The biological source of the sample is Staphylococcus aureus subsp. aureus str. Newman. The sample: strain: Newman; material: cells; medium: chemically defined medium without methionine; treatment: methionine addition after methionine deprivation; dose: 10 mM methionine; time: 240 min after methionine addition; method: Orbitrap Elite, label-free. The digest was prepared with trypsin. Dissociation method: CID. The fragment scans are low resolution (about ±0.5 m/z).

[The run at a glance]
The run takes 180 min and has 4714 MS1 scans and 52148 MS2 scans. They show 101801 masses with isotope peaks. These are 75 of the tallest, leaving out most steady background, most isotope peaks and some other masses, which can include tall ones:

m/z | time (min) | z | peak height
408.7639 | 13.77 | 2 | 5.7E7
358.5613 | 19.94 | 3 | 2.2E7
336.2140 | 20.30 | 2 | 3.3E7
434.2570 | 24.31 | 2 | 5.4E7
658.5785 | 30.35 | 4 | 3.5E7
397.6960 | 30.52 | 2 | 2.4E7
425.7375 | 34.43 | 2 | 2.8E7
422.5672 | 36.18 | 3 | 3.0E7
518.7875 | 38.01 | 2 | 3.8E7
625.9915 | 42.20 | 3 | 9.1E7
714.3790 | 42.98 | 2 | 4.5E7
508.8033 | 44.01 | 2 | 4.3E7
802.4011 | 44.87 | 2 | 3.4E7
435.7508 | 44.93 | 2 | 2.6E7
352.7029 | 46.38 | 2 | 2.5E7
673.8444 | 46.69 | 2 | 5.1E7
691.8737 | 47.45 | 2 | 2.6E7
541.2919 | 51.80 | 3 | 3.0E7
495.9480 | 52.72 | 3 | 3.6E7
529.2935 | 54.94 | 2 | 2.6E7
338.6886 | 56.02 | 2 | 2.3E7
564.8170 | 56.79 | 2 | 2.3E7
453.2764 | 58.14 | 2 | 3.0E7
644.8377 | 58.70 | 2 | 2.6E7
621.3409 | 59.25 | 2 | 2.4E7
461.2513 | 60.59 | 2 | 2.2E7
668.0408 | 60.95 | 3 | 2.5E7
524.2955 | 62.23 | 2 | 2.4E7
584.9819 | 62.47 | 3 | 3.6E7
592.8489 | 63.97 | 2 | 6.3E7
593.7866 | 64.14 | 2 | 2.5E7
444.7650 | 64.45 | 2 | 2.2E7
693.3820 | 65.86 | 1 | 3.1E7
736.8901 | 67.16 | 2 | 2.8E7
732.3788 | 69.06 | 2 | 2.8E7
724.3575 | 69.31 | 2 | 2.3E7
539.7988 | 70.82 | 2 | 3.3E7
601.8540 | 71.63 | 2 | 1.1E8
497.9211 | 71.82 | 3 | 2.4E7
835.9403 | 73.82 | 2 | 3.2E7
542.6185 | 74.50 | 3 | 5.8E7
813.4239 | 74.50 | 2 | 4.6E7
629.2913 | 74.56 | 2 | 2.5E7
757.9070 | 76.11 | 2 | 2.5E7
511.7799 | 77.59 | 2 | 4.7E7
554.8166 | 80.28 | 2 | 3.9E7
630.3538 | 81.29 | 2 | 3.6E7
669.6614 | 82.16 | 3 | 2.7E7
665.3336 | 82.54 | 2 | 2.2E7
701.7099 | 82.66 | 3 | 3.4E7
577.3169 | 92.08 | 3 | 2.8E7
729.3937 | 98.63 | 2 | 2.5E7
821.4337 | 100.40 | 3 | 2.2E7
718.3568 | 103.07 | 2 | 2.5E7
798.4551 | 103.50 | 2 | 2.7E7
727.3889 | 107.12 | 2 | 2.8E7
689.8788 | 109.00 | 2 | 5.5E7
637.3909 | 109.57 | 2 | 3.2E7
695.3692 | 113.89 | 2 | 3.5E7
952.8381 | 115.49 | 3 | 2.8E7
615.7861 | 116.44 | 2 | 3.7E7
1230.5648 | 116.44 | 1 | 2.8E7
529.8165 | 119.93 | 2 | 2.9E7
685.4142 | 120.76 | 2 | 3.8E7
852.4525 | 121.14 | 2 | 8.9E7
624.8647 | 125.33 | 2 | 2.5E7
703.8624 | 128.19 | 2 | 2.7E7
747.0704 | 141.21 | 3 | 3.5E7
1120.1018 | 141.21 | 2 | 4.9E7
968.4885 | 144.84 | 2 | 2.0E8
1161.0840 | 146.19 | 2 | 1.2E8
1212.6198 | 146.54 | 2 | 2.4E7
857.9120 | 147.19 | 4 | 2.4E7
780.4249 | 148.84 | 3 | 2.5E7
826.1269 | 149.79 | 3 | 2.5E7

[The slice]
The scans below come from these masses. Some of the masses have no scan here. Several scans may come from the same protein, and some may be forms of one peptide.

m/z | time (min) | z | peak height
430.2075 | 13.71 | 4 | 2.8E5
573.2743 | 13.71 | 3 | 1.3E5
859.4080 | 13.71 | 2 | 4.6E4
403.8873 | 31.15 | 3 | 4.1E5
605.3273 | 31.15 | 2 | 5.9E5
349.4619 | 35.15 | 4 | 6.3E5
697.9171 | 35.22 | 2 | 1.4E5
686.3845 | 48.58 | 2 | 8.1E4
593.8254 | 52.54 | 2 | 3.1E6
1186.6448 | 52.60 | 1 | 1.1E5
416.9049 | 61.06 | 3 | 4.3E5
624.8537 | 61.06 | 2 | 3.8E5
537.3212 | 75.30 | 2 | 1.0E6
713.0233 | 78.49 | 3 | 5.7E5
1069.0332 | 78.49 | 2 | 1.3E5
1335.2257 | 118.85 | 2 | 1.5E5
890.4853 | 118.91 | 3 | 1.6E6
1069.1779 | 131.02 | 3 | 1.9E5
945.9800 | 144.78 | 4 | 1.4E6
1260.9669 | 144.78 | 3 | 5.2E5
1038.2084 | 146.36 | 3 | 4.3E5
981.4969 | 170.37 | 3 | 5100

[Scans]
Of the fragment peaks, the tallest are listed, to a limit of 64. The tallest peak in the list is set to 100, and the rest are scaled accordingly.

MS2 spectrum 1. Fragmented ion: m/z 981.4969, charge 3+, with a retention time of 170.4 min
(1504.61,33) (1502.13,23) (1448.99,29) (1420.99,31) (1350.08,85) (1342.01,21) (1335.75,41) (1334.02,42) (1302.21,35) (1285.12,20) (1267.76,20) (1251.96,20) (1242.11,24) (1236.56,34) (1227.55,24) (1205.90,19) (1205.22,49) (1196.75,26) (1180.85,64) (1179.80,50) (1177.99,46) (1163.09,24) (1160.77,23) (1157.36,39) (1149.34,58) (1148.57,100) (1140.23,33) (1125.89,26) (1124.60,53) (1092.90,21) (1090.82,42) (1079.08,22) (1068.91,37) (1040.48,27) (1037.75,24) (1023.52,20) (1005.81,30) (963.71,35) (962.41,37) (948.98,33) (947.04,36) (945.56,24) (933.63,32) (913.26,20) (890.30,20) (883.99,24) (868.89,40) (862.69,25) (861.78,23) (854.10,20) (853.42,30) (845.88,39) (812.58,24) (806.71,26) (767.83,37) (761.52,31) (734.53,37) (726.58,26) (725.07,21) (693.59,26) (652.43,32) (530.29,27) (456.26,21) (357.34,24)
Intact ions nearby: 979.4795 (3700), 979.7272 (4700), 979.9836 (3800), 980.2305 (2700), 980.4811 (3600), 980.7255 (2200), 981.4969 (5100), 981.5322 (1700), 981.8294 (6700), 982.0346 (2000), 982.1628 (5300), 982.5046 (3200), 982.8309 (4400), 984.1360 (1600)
Sequence: VAC[+57.0215]ETTVTTGMALIAGEISTTTYVDIPK
How sure: good
Peak assignments:
357.34,y3+
725.07,b14++
734.53,y6+
761.52,b7+
853.42,b17++
862.69,b8+
945.56,b9-H2O+
962.41,y18++
963.71,b9+
1037.75,y9+
1124.60,y10+
1236.56,b24++
1242.11,y24++
1335.75,b13+
1350.08,b26++
1448.99,b14+

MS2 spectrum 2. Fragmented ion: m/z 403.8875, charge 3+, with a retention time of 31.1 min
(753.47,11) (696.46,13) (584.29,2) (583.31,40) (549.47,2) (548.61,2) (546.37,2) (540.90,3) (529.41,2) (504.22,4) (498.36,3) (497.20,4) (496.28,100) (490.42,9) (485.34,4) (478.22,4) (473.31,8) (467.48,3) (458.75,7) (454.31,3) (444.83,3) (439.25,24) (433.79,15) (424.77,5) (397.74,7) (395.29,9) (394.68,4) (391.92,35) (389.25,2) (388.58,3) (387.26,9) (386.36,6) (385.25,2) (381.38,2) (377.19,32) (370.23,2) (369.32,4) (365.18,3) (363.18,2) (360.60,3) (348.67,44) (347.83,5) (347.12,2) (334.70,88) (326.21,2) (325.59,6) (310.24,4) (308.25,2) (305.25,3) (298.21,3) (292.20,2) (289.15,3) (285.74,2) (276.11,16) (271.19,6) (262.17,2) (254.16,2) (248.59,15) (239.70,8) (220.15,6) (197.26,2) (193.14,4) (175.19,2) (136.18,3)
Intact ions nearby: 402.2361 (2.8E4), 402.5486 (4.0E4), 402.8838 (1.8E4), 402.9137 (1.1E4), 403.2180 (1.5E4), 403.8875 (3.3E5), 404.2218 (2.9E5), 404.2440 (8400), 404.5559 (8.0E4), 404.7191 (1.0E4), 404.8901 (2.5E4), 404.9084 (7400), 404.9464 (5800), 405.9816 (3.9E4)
Sequence: ETIKEIGYTR
How sure: firm
Peak assignments:
136.18,Y immonium
175.19,y1+
248.59,y4++
276.11,y2+
326.21,b3-H2O+
348.67,b6-H2O++
377.19,b7-H2O++
433.79,y7++
439.25,y3+
454.31,b4-H2O+
490.42,y8++
496.28,y4+
497.20,y4+ isotope
583.31,b5-H2O+
584.29,b5-H2O+ isotope
696.46,b6-H2O+
753.47,b7-H2O+

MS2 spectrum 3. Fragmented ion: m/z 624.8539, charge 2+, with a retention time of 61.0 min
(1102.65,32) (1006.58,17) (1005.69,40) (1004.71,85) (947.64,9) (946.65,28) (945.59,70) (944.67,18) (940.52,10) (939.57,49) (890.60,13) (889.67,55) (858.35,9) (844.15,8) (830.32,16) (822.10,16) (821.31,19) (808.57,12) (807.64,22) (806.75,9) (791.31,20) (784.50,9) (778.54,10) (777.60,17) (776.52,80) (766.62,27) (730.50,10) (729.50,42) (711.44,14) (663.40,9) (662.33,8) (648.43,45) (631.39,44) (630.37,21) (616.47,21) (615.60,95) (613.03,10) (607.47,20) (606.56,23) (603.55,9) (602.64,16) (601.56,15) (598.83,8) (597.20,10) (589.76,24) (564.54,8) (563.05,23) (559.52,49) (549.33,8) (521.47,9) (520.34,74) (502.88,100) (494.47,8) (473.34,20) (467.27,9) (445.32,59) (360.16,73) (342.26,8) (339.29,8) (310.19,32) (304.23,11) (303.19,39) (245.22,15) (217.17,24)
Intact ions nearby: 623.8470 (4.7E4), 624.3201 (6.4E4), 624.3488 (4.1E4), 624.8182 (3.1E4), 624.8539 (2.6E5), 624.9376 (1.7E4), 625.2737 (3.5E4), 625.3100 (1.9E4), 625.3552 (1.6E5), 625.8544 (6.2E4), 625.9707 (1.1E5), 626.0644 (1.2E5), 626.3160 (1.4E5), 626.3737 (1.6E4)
Sequence: MLDLKQPIYK
How sure: firm
Peak assignments:
217.17,a2+
245.22,b2+
310.19,y2+
342.26,b3-H2O+
360.16,b3+
445.32,y7++ or a4+
473.34,b4+
502.88,y8++
520.34,y4+
521.47,y4+ isotope
559.52,y9++
615.60,p-H2O++
648.43,y5+
711.44,b6-H2O+
729.50,b6+
730.50,b6+ isotope
776.52,y6+
777.60,y6+ isotope
889.67,y7+
890.60,y7+ isotope
939.57,b8+
940.52,b8+ isotope
1004.71,y8+
1005.69,y8+ isotope
1102.65,b9+

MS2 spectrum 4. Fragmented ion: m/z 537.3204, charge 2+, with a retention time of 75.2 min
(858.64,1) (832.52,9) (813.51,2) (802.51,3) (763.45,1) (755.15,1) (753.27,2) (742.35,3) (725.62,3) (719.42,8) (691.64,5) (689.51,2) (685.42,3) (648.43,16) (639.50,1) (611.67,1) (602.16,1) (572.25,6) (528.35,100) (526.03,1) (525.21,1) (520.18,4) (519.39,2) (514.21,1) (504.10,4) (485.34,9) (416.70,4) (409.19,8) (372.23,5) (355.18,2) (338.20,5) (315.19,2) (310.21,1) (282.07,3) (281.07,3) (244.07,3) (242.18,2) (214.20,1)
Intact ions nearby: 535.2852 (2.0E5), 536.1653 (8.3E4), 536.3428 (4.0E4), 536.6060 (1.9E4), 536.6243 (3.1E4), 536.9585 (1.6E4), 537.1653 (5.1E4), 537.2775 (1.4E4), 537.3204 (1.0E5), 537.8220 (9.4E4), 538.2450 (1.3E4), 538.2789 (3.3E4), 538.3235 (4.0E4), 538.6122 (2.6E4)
Sequence: QLLAYLGAPK
How sure: firm
Peak assignments:
244.07,y2+
315.19,y3+
338.20,b3-NH3+
372.23,y4+
409.19,b4-NH3+
416.70,y8++
485.34,y5+
528.35,p-H2O++
572.25,b5-NH3+
648.43,y6+
685.42,b6-NH3+
719.42,y7+
742.35,b7-NH3+
802.51,a8+
813.51,b8-NH3+
832.52,y8+

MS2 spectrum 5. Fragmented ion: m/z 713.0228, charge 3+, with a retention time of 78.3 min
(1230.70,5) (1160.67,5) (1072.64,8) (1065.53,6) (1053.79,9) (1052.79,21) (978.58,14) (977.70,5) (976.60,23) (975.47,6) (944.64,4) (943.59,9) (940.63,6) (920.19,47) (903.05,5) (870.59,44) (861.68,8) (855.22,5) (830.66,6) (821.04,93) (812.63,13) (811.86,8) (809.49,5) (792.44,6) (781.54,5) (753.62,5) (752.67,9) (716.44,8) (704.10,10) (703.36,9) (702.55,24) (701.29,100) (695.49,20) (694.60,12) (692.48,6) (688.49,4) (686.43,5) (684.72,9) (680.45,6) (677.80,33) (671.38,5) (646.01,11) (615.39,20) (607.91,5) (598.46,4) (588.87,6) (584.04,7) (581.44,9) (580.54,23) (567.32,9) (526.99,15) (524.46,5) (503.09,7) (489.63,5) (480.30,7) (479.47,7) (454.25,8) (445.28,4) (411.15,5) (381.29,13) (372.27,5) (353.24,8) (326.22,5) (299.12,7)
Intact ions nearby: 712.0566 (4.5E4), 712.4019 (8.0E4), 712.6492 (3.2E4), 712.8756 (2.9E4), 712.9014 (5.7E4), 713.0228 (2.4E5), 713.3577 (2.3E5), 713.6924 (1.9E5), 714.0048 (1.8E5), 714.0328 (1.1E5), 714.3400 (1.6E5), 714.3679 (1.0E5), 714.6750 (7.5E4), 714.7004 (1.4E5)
Sequence: QGIVVGTDHSAENITGFYTK
How sure: firm
Peak assignments:
299.12,b3+
381.29,b4-NH3+
411.15,y3+
454.25,b9++
615.39,y5+
684.72,y12++
702.55,b14-H2O++
716.44,y6+
792.44,y14++
821.04,y15++
870.59,y16++
920.19,y17++
943.59,y8+
944.64,y8+ isotope
976.60,y18++
1065.53,b11+
1072.64,y9+
1230.70,y11+

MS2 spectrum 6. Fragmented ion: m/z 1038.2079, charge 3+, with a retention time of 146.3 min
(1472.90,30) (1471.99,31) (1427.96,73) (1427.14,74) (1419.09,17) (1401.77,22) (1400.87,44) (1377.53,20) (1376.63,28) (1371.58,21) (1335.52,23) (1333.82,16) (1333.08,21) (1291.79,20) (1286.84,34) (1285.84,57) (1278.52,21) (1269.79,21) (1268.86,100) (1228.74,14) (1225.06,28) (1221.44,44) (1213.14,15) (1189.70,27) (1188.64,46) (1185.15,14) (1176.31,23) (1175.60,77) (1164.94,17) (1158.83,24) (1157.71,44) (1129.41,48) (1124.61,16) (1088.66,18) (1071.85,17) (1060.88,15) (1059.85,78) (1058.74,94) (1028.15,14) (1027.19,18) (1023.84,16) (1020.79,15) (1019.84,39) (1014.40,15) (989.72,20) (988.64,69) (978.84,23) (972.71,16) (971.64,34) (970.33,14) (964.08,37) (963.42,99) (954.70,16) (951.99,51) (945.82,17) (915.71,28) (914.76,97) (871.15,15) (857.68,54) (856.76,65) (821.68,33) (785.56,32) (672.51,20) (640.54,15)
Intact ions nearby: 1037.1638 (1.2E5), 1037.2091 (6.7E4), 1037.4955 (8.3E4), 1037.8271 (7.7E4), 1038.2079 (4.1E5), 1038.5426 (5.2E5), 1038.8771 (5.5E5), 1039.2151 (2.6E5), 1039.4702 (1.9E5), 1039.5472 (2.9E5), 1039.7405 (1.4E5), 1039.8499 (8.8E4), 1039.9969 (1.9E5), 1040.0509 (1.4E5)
Sequence: LFTSESVTEGHPDKIADQVSDAILDAILK
How sure: firm
Peak assignments:
672.51,y6+
785.56,y7+
821.68,b15++
914.76,y17++ or b17++
963.42,y18++
971.64,y9+
972.71,y9+ isotope
978.84,b18++
1058.74,y10+
1059.85,y10+ isotope
1071.85,b20++
1124.61,y21++
1129.41,b21++
1157.71,y11+
1158.83,y11+ isotope
1164.94,b22++
1175.60,y22++
1188.64,b11+
1189.70,b11+ isotope
1221.44,b23++
1225.06,y23++
1285.84,y12+
1286.84,y12+ isotope
1333.08,y25++
1335.52,b25++
1376.63,y26++
1400.87,y13+
1401.77,y13+ isotope
1427.14,y27++ or b27++
1471.99,y14+
1472.90,y14+ isotope

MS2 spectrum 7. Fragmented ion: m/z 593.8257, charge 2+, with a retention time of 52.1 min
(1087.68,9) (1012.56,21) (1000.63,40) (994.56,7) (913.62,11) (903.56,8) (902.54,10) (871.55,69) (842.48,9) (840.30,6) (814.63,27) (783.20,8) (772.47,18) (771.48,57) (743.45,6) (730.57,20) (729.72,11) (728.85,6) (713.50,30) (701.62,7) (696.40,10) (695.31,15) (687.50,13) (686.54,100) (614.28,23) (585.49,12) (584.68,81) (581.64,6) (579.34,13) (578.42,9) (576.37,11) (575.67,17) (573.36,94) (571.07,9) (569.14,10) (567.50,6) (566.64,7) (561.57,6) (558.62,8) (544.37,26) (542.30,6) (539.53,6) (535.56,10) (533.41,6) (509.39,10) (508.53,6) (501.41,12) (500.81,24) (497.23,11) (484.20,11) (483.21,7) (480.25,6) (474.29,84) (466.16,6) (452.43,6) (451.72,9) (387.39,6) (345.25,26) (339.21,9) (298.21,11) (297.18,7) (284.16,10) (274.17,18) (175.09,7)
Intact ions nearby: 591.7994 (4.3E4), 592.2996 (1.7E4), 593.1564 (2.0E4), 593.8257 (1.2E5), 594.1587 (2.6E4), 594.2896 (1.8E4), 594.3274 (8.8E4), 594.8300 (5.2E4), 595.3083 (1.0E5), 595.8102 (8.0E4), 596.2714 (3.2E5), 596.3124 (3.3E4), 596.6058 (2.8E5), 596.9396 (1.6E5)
Sequence: VSEGQLVEAVR
How sure: firm
Peak assignments:
175.09,y1+
274.17,y2+
298.21,b3-H2O+
345.25,y3+
474.29,y4+
483.21,b5-H2O+
484.20,b5-NH3+
500.81,y9++
544.37,y10++
573.36,y5+
584.68,p-H2O++
614.28,b6+
686.54,y6+
687.50,y6+ isotope
695.31,b7-H2O+
713.50,b7+
814.63,y7+
842.48,b8+
871.55,y8+
913.62,b9+
994.56,b10-H2O+
1000.63,y9+
1012.56,b10+
1087.68,y10+

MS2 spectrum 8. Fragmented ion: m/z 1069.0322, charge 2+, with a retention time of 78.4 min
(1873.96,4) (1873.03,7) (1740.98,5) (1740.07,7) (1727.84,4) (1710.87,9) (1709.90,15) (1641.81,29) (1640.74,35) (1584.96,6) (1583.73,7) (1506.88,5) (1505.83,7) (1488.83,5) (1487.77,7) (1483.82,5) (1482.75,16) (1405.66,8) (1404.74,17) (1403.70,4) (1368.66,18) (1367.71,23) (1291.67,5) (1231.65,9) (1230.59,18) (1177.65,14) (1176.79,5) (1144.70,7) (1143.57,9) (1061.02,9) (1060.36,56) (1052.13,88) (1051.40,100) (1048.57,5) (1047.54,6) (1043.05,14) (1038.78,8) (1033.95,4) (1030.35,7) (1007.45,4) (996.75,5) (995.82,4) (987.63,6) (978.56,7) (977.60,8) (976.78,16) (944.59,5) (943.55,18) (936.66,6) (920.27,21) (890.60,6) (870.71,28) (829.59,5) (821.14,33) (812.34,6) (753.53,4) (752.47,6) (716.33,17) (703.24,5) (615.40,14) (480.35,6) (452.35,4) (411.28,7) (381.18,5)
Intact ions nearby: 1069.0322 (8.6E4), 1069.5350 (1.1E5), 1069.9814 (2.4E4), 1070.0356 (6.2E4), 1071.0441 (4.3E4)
Same neutral mass as scan 5, in a different charge state and at about the same time. The peaks in common include scan 5's y5+, y6+, y8+, y11+, y15++, y16++, y17++ and y18++.
Sequence: QGIVVGTDHSAENITGFYTK
How sure: firm
Peak assignments:
381.18,b4-NH3+
411.28,y3+
480.35,b5-NH3+
615.40,y5+
716.33,y6+
752.47,b8-H2O+
821.14,y15++
829.59,y7+
870.71,y16++
890.60,b9-NH3+
920.27,y17++
943.55,y8+
944.59,y8+ isotope
976.78,y18++
1047.54,b11-H2O+
1060.36,p-H2O++
1143.57,y10+
1144.70,y10+ isotope
1177.65,b12-NH3+
1230.59,y11+
1231.65,y11+ isotope
1291.67,b13-NH3+
1367.71,y12+
1368.66,y12+ isotope
1403.70,b14-H2O+
1404.74,b14-NH3+
1405.66,b14-NH3+ isotope
1482.75,y13+
1483.82,y13+ isotope
1505.83,b15-NH3+
1506.88,b15-NH3+ isotope
1583.73,y14+
1640.74,y15+
1641.81,y15+ isotope
1709.90,b17-NH3+
1710.87,b17-NH3+ isotope
1873.03,b18-NH3+
1873.96,b18-NH3+ isotope

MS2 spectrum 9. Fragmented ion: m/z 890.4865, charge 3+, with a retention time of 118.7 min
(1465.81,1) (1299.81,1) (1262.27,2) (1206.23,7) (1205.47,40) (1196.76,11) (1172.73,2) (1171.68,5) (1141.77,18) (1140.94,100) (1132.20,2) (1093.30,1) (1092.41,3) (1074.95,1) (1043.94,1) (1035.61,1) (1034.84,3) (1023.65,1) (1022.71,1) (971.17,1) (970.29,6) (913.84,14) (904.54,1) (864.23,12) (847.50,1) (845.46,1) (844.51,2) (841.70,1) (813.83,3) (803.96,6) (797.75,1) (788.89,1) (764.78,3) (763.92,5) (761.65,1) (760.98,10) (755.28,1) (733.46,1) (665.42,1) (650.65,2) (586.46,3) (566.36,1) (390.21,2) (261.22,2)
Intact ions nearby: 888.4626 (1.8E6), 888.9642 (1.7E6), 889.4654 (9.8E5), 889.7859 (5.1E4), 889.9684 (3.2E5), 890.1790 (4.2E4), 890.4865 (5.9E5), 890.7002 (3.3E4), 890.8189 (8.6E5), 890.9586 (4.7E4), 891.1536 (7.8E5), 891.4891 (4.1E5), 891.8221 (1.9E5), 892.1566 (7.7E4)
Sequence: FIEPDEIVTVNIKPAVDQSVQSLK
How sure: firm
Peak assignments:
261.22,b2+
390.21,b3+
586.46,y11++
650.65,y12++
760.98,y21+++
763.92,y14++
803.96,y22+++
813.83,y15++
844.51,b7+
845.46,b7+ isotope
864.23,y16++
913.84,y17++
970.29,y18++
1034.84,y19++
1092.41,y20++
1140.94,y21++
1171.68,y11+
1172.73,y11+ isotope
1196.76,b22-H2O++ or y22-NH3++
1205.47,y22++
1299.81,y12+

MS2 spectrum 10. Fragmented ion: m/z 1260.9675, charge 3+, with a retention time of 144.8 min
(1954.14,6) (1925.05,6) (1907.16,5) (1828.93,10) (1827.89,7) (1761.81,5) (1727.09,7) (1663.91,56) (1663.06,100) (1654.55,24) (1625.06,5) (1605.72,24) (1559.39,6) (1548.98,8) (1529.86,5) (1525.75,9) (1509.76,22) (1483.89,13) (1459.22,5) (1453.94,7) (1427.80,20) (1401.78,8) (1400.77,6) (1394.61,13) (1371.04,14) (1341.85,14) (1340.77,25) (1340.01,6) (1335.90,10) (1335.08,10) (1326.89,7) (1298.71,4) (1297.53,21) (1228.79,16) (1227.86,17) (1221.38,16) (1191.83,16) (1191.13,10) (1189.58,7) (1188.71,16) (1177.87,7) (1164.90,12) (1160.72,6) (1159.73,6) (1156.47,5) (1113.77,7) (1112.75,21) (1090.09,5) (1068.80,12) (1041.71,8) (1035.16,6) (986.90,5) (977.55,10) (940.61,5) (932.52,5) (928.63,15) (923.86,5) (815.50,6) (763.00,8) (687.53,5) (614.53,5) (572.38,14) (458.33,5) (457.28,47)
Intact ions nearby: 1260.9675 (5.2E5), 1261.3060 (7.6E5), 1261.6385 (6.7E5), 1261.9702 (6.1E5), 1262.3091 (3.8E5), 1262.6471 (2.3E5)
Against scan 6, this peptide measures about 668.28 Da heavier. Shared peaks include that scan's b11+, b22++, b23++ and b25++. Moved by the same mass, divided by the ion's charge: that scan's y6+ to 1340.77 (y12+ here), y7+ to 1453.94 (y13+ here), y10+ to 1727.09 (y16+ here), y12+ to 1954.14 (y18+ here), y18++ to 1297.53 (y24++ here).
Sequence: LFTSESVTEGHPDKIADQVSDAILDAILKDDPNAR
How sure: firm
Peak assignments:
457.28,y4+
458.33,y4+ isotope
572.38,y5+
614.53,y11++
687.53,y6+
763.00,y14++
815.50,y7+
928.63,y8+
977.55,y18++ or b9-NH3+
1035.16,y19++
1041.71,y9+
1068.80,y30+++
1112.75,y10+
1113.77,y10+ isotope
1160.72,a11+
1164.90,b22++
1188.71,b11+
1189.58,b11+ isotope
1191.13,y22++
1221.38,b23++
1227.86,y11+
1228.79,y11+ isotope
1297.53,y24++
1335.08,b25++
1340.77,y12+
1341.85,y12+ isotope
1371.04,b26++
1394.61,y26++
1400.77,b13+
1453.94,y13+
1483.89,b28++
1509.76,y28++
1605.72,b30++
1663.06,b31++
1727.09,y16+
1827.89,b17+
1954.14,y18+

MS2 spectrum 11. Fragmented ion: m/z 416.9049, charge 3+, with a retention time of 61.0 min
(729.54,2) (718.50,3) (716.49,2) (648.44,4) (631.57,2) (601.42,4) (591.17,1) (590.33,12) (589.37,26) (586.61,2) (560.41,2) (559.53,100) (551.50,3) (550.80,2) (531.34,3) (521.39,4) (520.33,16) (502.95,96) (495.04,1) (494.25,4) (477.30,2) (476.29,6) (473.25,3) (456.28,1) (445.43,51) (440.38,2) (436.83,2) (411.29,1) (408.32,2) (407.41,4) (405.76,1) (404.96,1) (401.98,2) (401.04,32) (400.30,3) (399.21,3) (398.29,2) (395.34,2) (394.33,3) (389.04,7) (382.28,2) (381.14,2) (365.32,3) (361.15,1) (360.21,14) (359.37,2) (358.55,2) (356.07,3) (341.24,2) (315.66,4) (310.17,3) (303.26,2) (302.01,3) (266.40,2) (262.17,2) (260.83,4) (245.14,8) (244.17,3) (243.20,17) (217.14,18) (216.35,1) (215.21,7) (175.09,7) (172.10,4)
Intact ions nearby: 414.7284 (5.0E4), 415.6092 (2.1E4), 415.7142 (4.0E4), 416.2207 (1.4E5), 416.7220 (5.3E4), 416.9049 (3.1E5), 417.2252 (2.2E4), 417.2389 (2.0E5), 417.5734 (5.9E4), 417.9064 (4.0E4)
The same neutral mass as scan 3, in a different charge state and at about the same time. Recurring here: that scan's b3+, b4+, b6+, y2+, y4+, y5+, y8++ and y9++.
Sequence: MLDLKQPIYK
How sure: firm
Peak assignments:
217.14,a2+
245.14,b2+
310.17,y2+
360.21,b3+
361.15,b3+ isotope
365.32,b6++
445.43,y7++
473.25,b4+
502.95,y8++
520.33,y4+
521.39,y4+ isotope
559.53,y9++
601.42,b5+
648.44,y5+
729.54,b6+

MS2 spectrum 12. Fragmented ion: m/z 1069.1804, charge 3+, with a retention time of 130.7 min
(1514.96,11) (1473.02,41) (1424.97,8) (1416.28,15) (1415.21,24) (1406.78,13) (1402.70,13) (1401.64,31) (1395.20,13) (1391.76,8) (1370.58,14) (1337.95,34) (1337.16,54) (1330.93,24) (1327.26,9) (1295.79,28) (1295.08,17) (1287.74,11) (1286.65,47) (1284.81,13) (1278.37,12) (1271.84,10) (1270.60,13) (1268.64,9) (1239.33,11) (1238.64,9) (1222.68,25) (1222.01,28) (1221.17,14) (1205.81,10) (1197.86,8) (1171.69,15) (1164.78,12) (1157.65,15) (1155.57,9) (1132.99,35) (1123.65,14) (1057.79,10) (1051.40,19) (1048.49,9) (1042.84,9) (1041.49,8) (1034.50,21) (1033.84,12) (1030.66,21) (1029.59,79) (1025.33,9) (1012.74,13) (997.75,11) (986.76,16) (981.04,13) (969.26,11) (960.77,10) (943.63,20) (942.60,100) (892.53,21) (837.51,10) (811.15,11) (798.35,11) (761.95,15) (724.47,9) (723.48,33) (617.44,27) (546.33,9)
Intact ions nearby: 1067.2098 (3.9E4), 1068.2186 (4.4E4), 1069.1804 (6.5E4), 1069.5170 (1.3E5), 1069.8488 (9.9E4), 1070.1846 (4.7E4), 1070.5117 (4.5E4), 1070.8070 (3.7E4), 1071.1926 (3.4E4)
Sequence: AKYGYDYETMAILTAIDEQSPDIAQGVDK
How sure: firm
Peak assignments:
546.33,y5+
617.44,y6+
811.15,b14++
942.60,y9+
943.63,y9+ isotope
960.77,b17++
1025.33,b18++
1029.59,y10+
1030.66,y10+ isotope
1132.99,b20++
1157.65,y11+
1222.68,b10+
1238.64,b22++
1268.64,y12-H2O+
1286.65,y12+
1287.74,y12+ isotope
1295.08,b23++
1330.93,b24++
1401.64,y13+
1402.70,y13+ isotope
1406.78,b12+
1473.02,b27++
1514.96,y14+

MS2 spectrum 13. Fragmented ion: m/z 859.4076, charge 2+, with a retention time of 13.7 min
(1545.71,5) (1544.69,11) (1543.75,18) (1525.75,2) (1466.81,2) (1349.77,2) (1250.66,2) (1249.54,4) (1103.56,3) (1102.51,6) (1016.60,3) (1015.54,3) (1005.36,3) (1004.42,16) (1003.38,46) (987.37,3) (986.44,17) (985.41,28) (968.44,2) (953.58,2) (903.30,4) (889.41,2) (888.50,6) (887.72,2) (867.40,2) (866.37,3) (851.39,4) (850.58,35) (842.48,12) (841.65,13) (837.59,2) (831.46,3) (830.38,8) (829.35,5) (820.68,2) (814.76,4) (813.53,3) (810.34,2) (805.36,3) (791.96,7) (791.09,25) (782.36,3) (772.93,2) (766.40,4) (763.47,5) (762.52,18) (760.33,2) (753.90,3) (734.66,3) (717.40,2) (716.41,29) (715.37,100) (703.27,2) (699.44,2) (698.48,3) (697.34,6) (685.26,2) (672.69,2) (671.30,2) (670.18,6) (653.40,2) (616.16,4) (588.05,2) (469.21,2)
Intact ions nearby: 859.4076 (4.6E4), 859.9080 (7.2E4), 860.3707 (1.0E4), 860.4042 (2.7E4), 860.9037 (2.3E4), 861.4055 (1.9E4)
Sequence: HGGGC[+57.0215]FSGKDPTKVDR
How sure: firm
Peak assignments:
616.16,b6+
697.34,y6-H2O+
698.48,y6-H2O+ isotope
703.27,b7+
715.37,y6+
716.41,y6+ isotope
760.33,b8+
762.52,y14++
791.09,y15++
830.38,y7+
831.46,y7+ isotope
850.58,p-H2O++
985.41,b10-H2O+
986.44,b10-H2O+ isotope
1003.38,b10+
1004.42,b10+ isotope
1015.54,y9+
1016.60,y9+ isotope
1102.51,y10+
1103.56,y10+ isotope
1249.54,y11+
1250.66,y11+ isotope
1543.75,b15+
1544.69,b15+ isotope

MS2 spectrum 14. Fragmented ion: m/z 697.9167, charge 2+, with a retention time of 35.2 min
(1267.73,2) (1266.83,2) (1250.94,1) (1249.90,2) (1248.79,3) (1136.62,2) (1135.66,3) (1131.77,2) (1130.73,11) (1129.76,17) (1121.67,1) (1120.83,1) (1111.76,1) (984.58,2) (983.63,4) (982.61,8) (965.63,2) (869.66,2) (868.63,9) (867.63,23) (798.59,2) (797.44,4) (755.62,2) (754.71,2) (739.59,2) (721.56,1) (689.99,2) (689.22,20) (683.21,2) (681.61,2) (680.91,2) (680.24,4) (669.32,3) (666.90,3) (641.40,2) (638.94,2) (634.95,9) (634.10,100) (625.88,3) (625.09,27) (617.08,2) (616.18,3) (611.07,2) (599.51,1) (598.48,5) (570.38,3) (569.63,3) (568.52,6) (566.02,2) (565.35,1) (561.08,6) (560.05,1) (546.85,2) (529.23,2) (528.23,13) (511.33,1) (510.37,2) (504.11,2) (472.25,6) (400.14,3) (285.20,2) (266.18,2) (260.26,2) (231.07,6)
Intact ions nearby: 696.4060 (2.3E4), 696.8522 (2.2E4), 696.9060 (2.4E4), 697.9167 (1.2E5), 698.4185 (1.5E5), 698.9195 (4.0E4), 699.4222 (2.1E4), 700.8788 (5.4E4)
Sequence: KHFDLRPAGIIK
How sure: firm
Peak assignments:
260.26,y2+
528.23,b4+
529.23,b4+ isotope
598.48,y6+
599.51,y6+ isotope
625.09,b11++ or y11-H2O++
634.10,y11++
689.22,p-H2O++
797.44,b6+
798.59,b6+ isotope
867.63,y8+
868.63,y8+ isotope
982.61,y9+
983.63,y9+ isotope
1129.76,y10+
1130.73,y10+ isotope
1135.66,b10+
1136.62,b10+ isotope

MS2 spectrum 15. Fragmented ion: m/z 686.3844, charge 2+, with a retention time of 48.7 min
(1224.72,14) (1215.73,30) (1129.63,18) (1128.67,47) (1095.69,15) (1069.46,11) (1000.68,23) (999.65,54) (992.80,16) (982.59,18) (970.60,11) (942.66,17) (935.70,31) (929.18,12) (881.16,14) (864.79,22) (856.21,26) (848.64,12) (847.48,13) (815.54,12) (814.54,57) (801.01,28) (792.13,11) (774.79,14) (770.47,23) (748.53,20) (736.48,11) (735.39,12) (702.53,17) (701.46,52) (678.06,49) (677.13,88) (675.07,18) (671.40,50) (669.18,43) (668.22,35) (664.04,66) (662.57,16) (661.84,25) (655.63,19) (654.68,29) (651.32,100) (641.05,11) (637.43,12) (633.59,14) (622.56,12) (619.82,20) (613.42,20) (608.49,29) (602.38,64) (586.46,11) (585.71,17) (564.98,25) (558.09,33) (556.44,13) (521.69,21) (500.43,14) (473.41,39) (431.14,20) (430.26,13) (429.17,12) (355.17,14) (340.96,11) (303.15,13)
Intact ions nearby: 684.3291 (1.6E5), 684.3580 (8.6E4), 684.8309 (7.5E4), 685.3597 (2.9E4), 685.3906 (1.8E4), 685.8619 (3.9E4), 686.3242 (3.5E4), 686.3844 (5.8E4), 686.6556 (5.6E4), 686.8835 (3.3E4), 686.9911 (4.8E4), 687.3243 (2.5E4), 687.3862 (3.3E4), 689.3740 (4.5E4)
Sequence: [+57.0215]-VSEGQLVEAVRK
How sure: good
Peak assignments:
303.15,y2+
355.17,b3-H2O+
430.26,b4+
473.41,y4+
500.43,y9++
564.98,y10++
602.38,y5+
608.49,y11++
671.40,b6+
677.13,p-H2O++
701.46,y6+
702.53,y6+ isotope
770.47,b7+
814.54,y7+
815.54,y7+ isotope
942.66,y8+
970.60,b9+
982.59,y9-NH3+
999.65,y9+
1000.68,y9+ isotope
1069.46,b10+
1128.67,y10+
1129.63,y10+ isotope
1215.73,y11+

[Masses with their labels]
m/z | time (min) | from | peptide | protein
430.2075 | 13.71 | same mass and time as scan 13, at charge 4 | HGGGC[+57.0215]FSGKDPTKVDR | metK
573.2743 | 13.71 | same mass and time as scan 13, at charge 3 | HGGGC[+57.0215]FSGKDPTKVDR | metK
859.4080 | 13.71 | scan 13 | HGGGC[+57.0215]FSGKDPTKVDR | metK
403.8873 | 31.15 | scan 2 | ETIKEIGYTR | metK
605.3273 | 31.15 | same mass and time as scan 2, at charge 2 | ETIKEIGYTR | metK
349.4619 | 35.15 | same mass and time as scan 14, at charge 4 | KHFDLRPAGIIK | metK
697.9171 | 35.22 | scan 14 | KHFDLRPAGIIK | metK
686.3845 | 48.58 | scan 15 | [+57.0215]-VSEGQLVEAVRK | metK
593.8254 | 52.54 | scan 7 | VSEGQLVEAVR | metK
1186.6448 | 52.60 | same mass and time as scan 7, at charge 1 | VSEGQLVEAVR | metK
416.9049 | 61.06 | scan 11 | MLDLKQPIYK | metK
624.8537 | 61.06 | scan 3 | MLDLKQPIYK | metK
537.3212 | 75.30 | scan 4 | QLLAYLGAPK | nadE
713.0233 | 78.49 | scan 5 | QGIVVGTDHSAENITGFYTK | nadE
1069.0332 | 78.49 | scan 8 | QGIVVGTDHSAENITGFYTK | nadE
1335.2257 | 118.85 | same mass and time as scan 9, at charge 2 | FIEPDEIVTVNIKPAVDQSVQSLK | nadE
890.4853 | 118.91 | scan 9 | FIEPDEIVTVNIKPAVDQSVQSLK | nadE
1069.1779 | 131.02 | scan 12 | AKYGYDYETMAILTAIDEQSPDIAQGVDK | metK
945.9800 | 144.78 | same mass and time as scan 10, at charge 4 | LFTSESVTEGHPDKIADQVSDAILDAILKDDPNAR | metK
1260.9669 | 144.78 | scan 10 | LFTSESVTEGHPDKIADQVSDAILDAILKDDPNAR | metK
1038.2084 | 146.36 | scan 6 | LFTSESVTEGHPDKIADQVSDAILDAILK | metK
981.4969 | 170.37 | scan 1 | VAC[+57.0215]ETTVTTGMALIAGEISTTTYVDIPK | metK

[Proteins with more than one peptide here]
- Scans 1, 2, 3, 6, 7, 10, 11, 12, 13, 14 and 15: 10 peptides of S-adenosylmethionine synthase (metK, A6QHX0). These scans cover residues 7-69, 73-111, 271-286 and 334-366 of its 397 residues.
- Scans 4, 5, 8 and 9: 3 peptides of NH(3)-dependent NAD(+) synthetase (nadE, A0A380EL27). These scans cover residues 487-510, 541-560 and 581-590 of its 661 residues.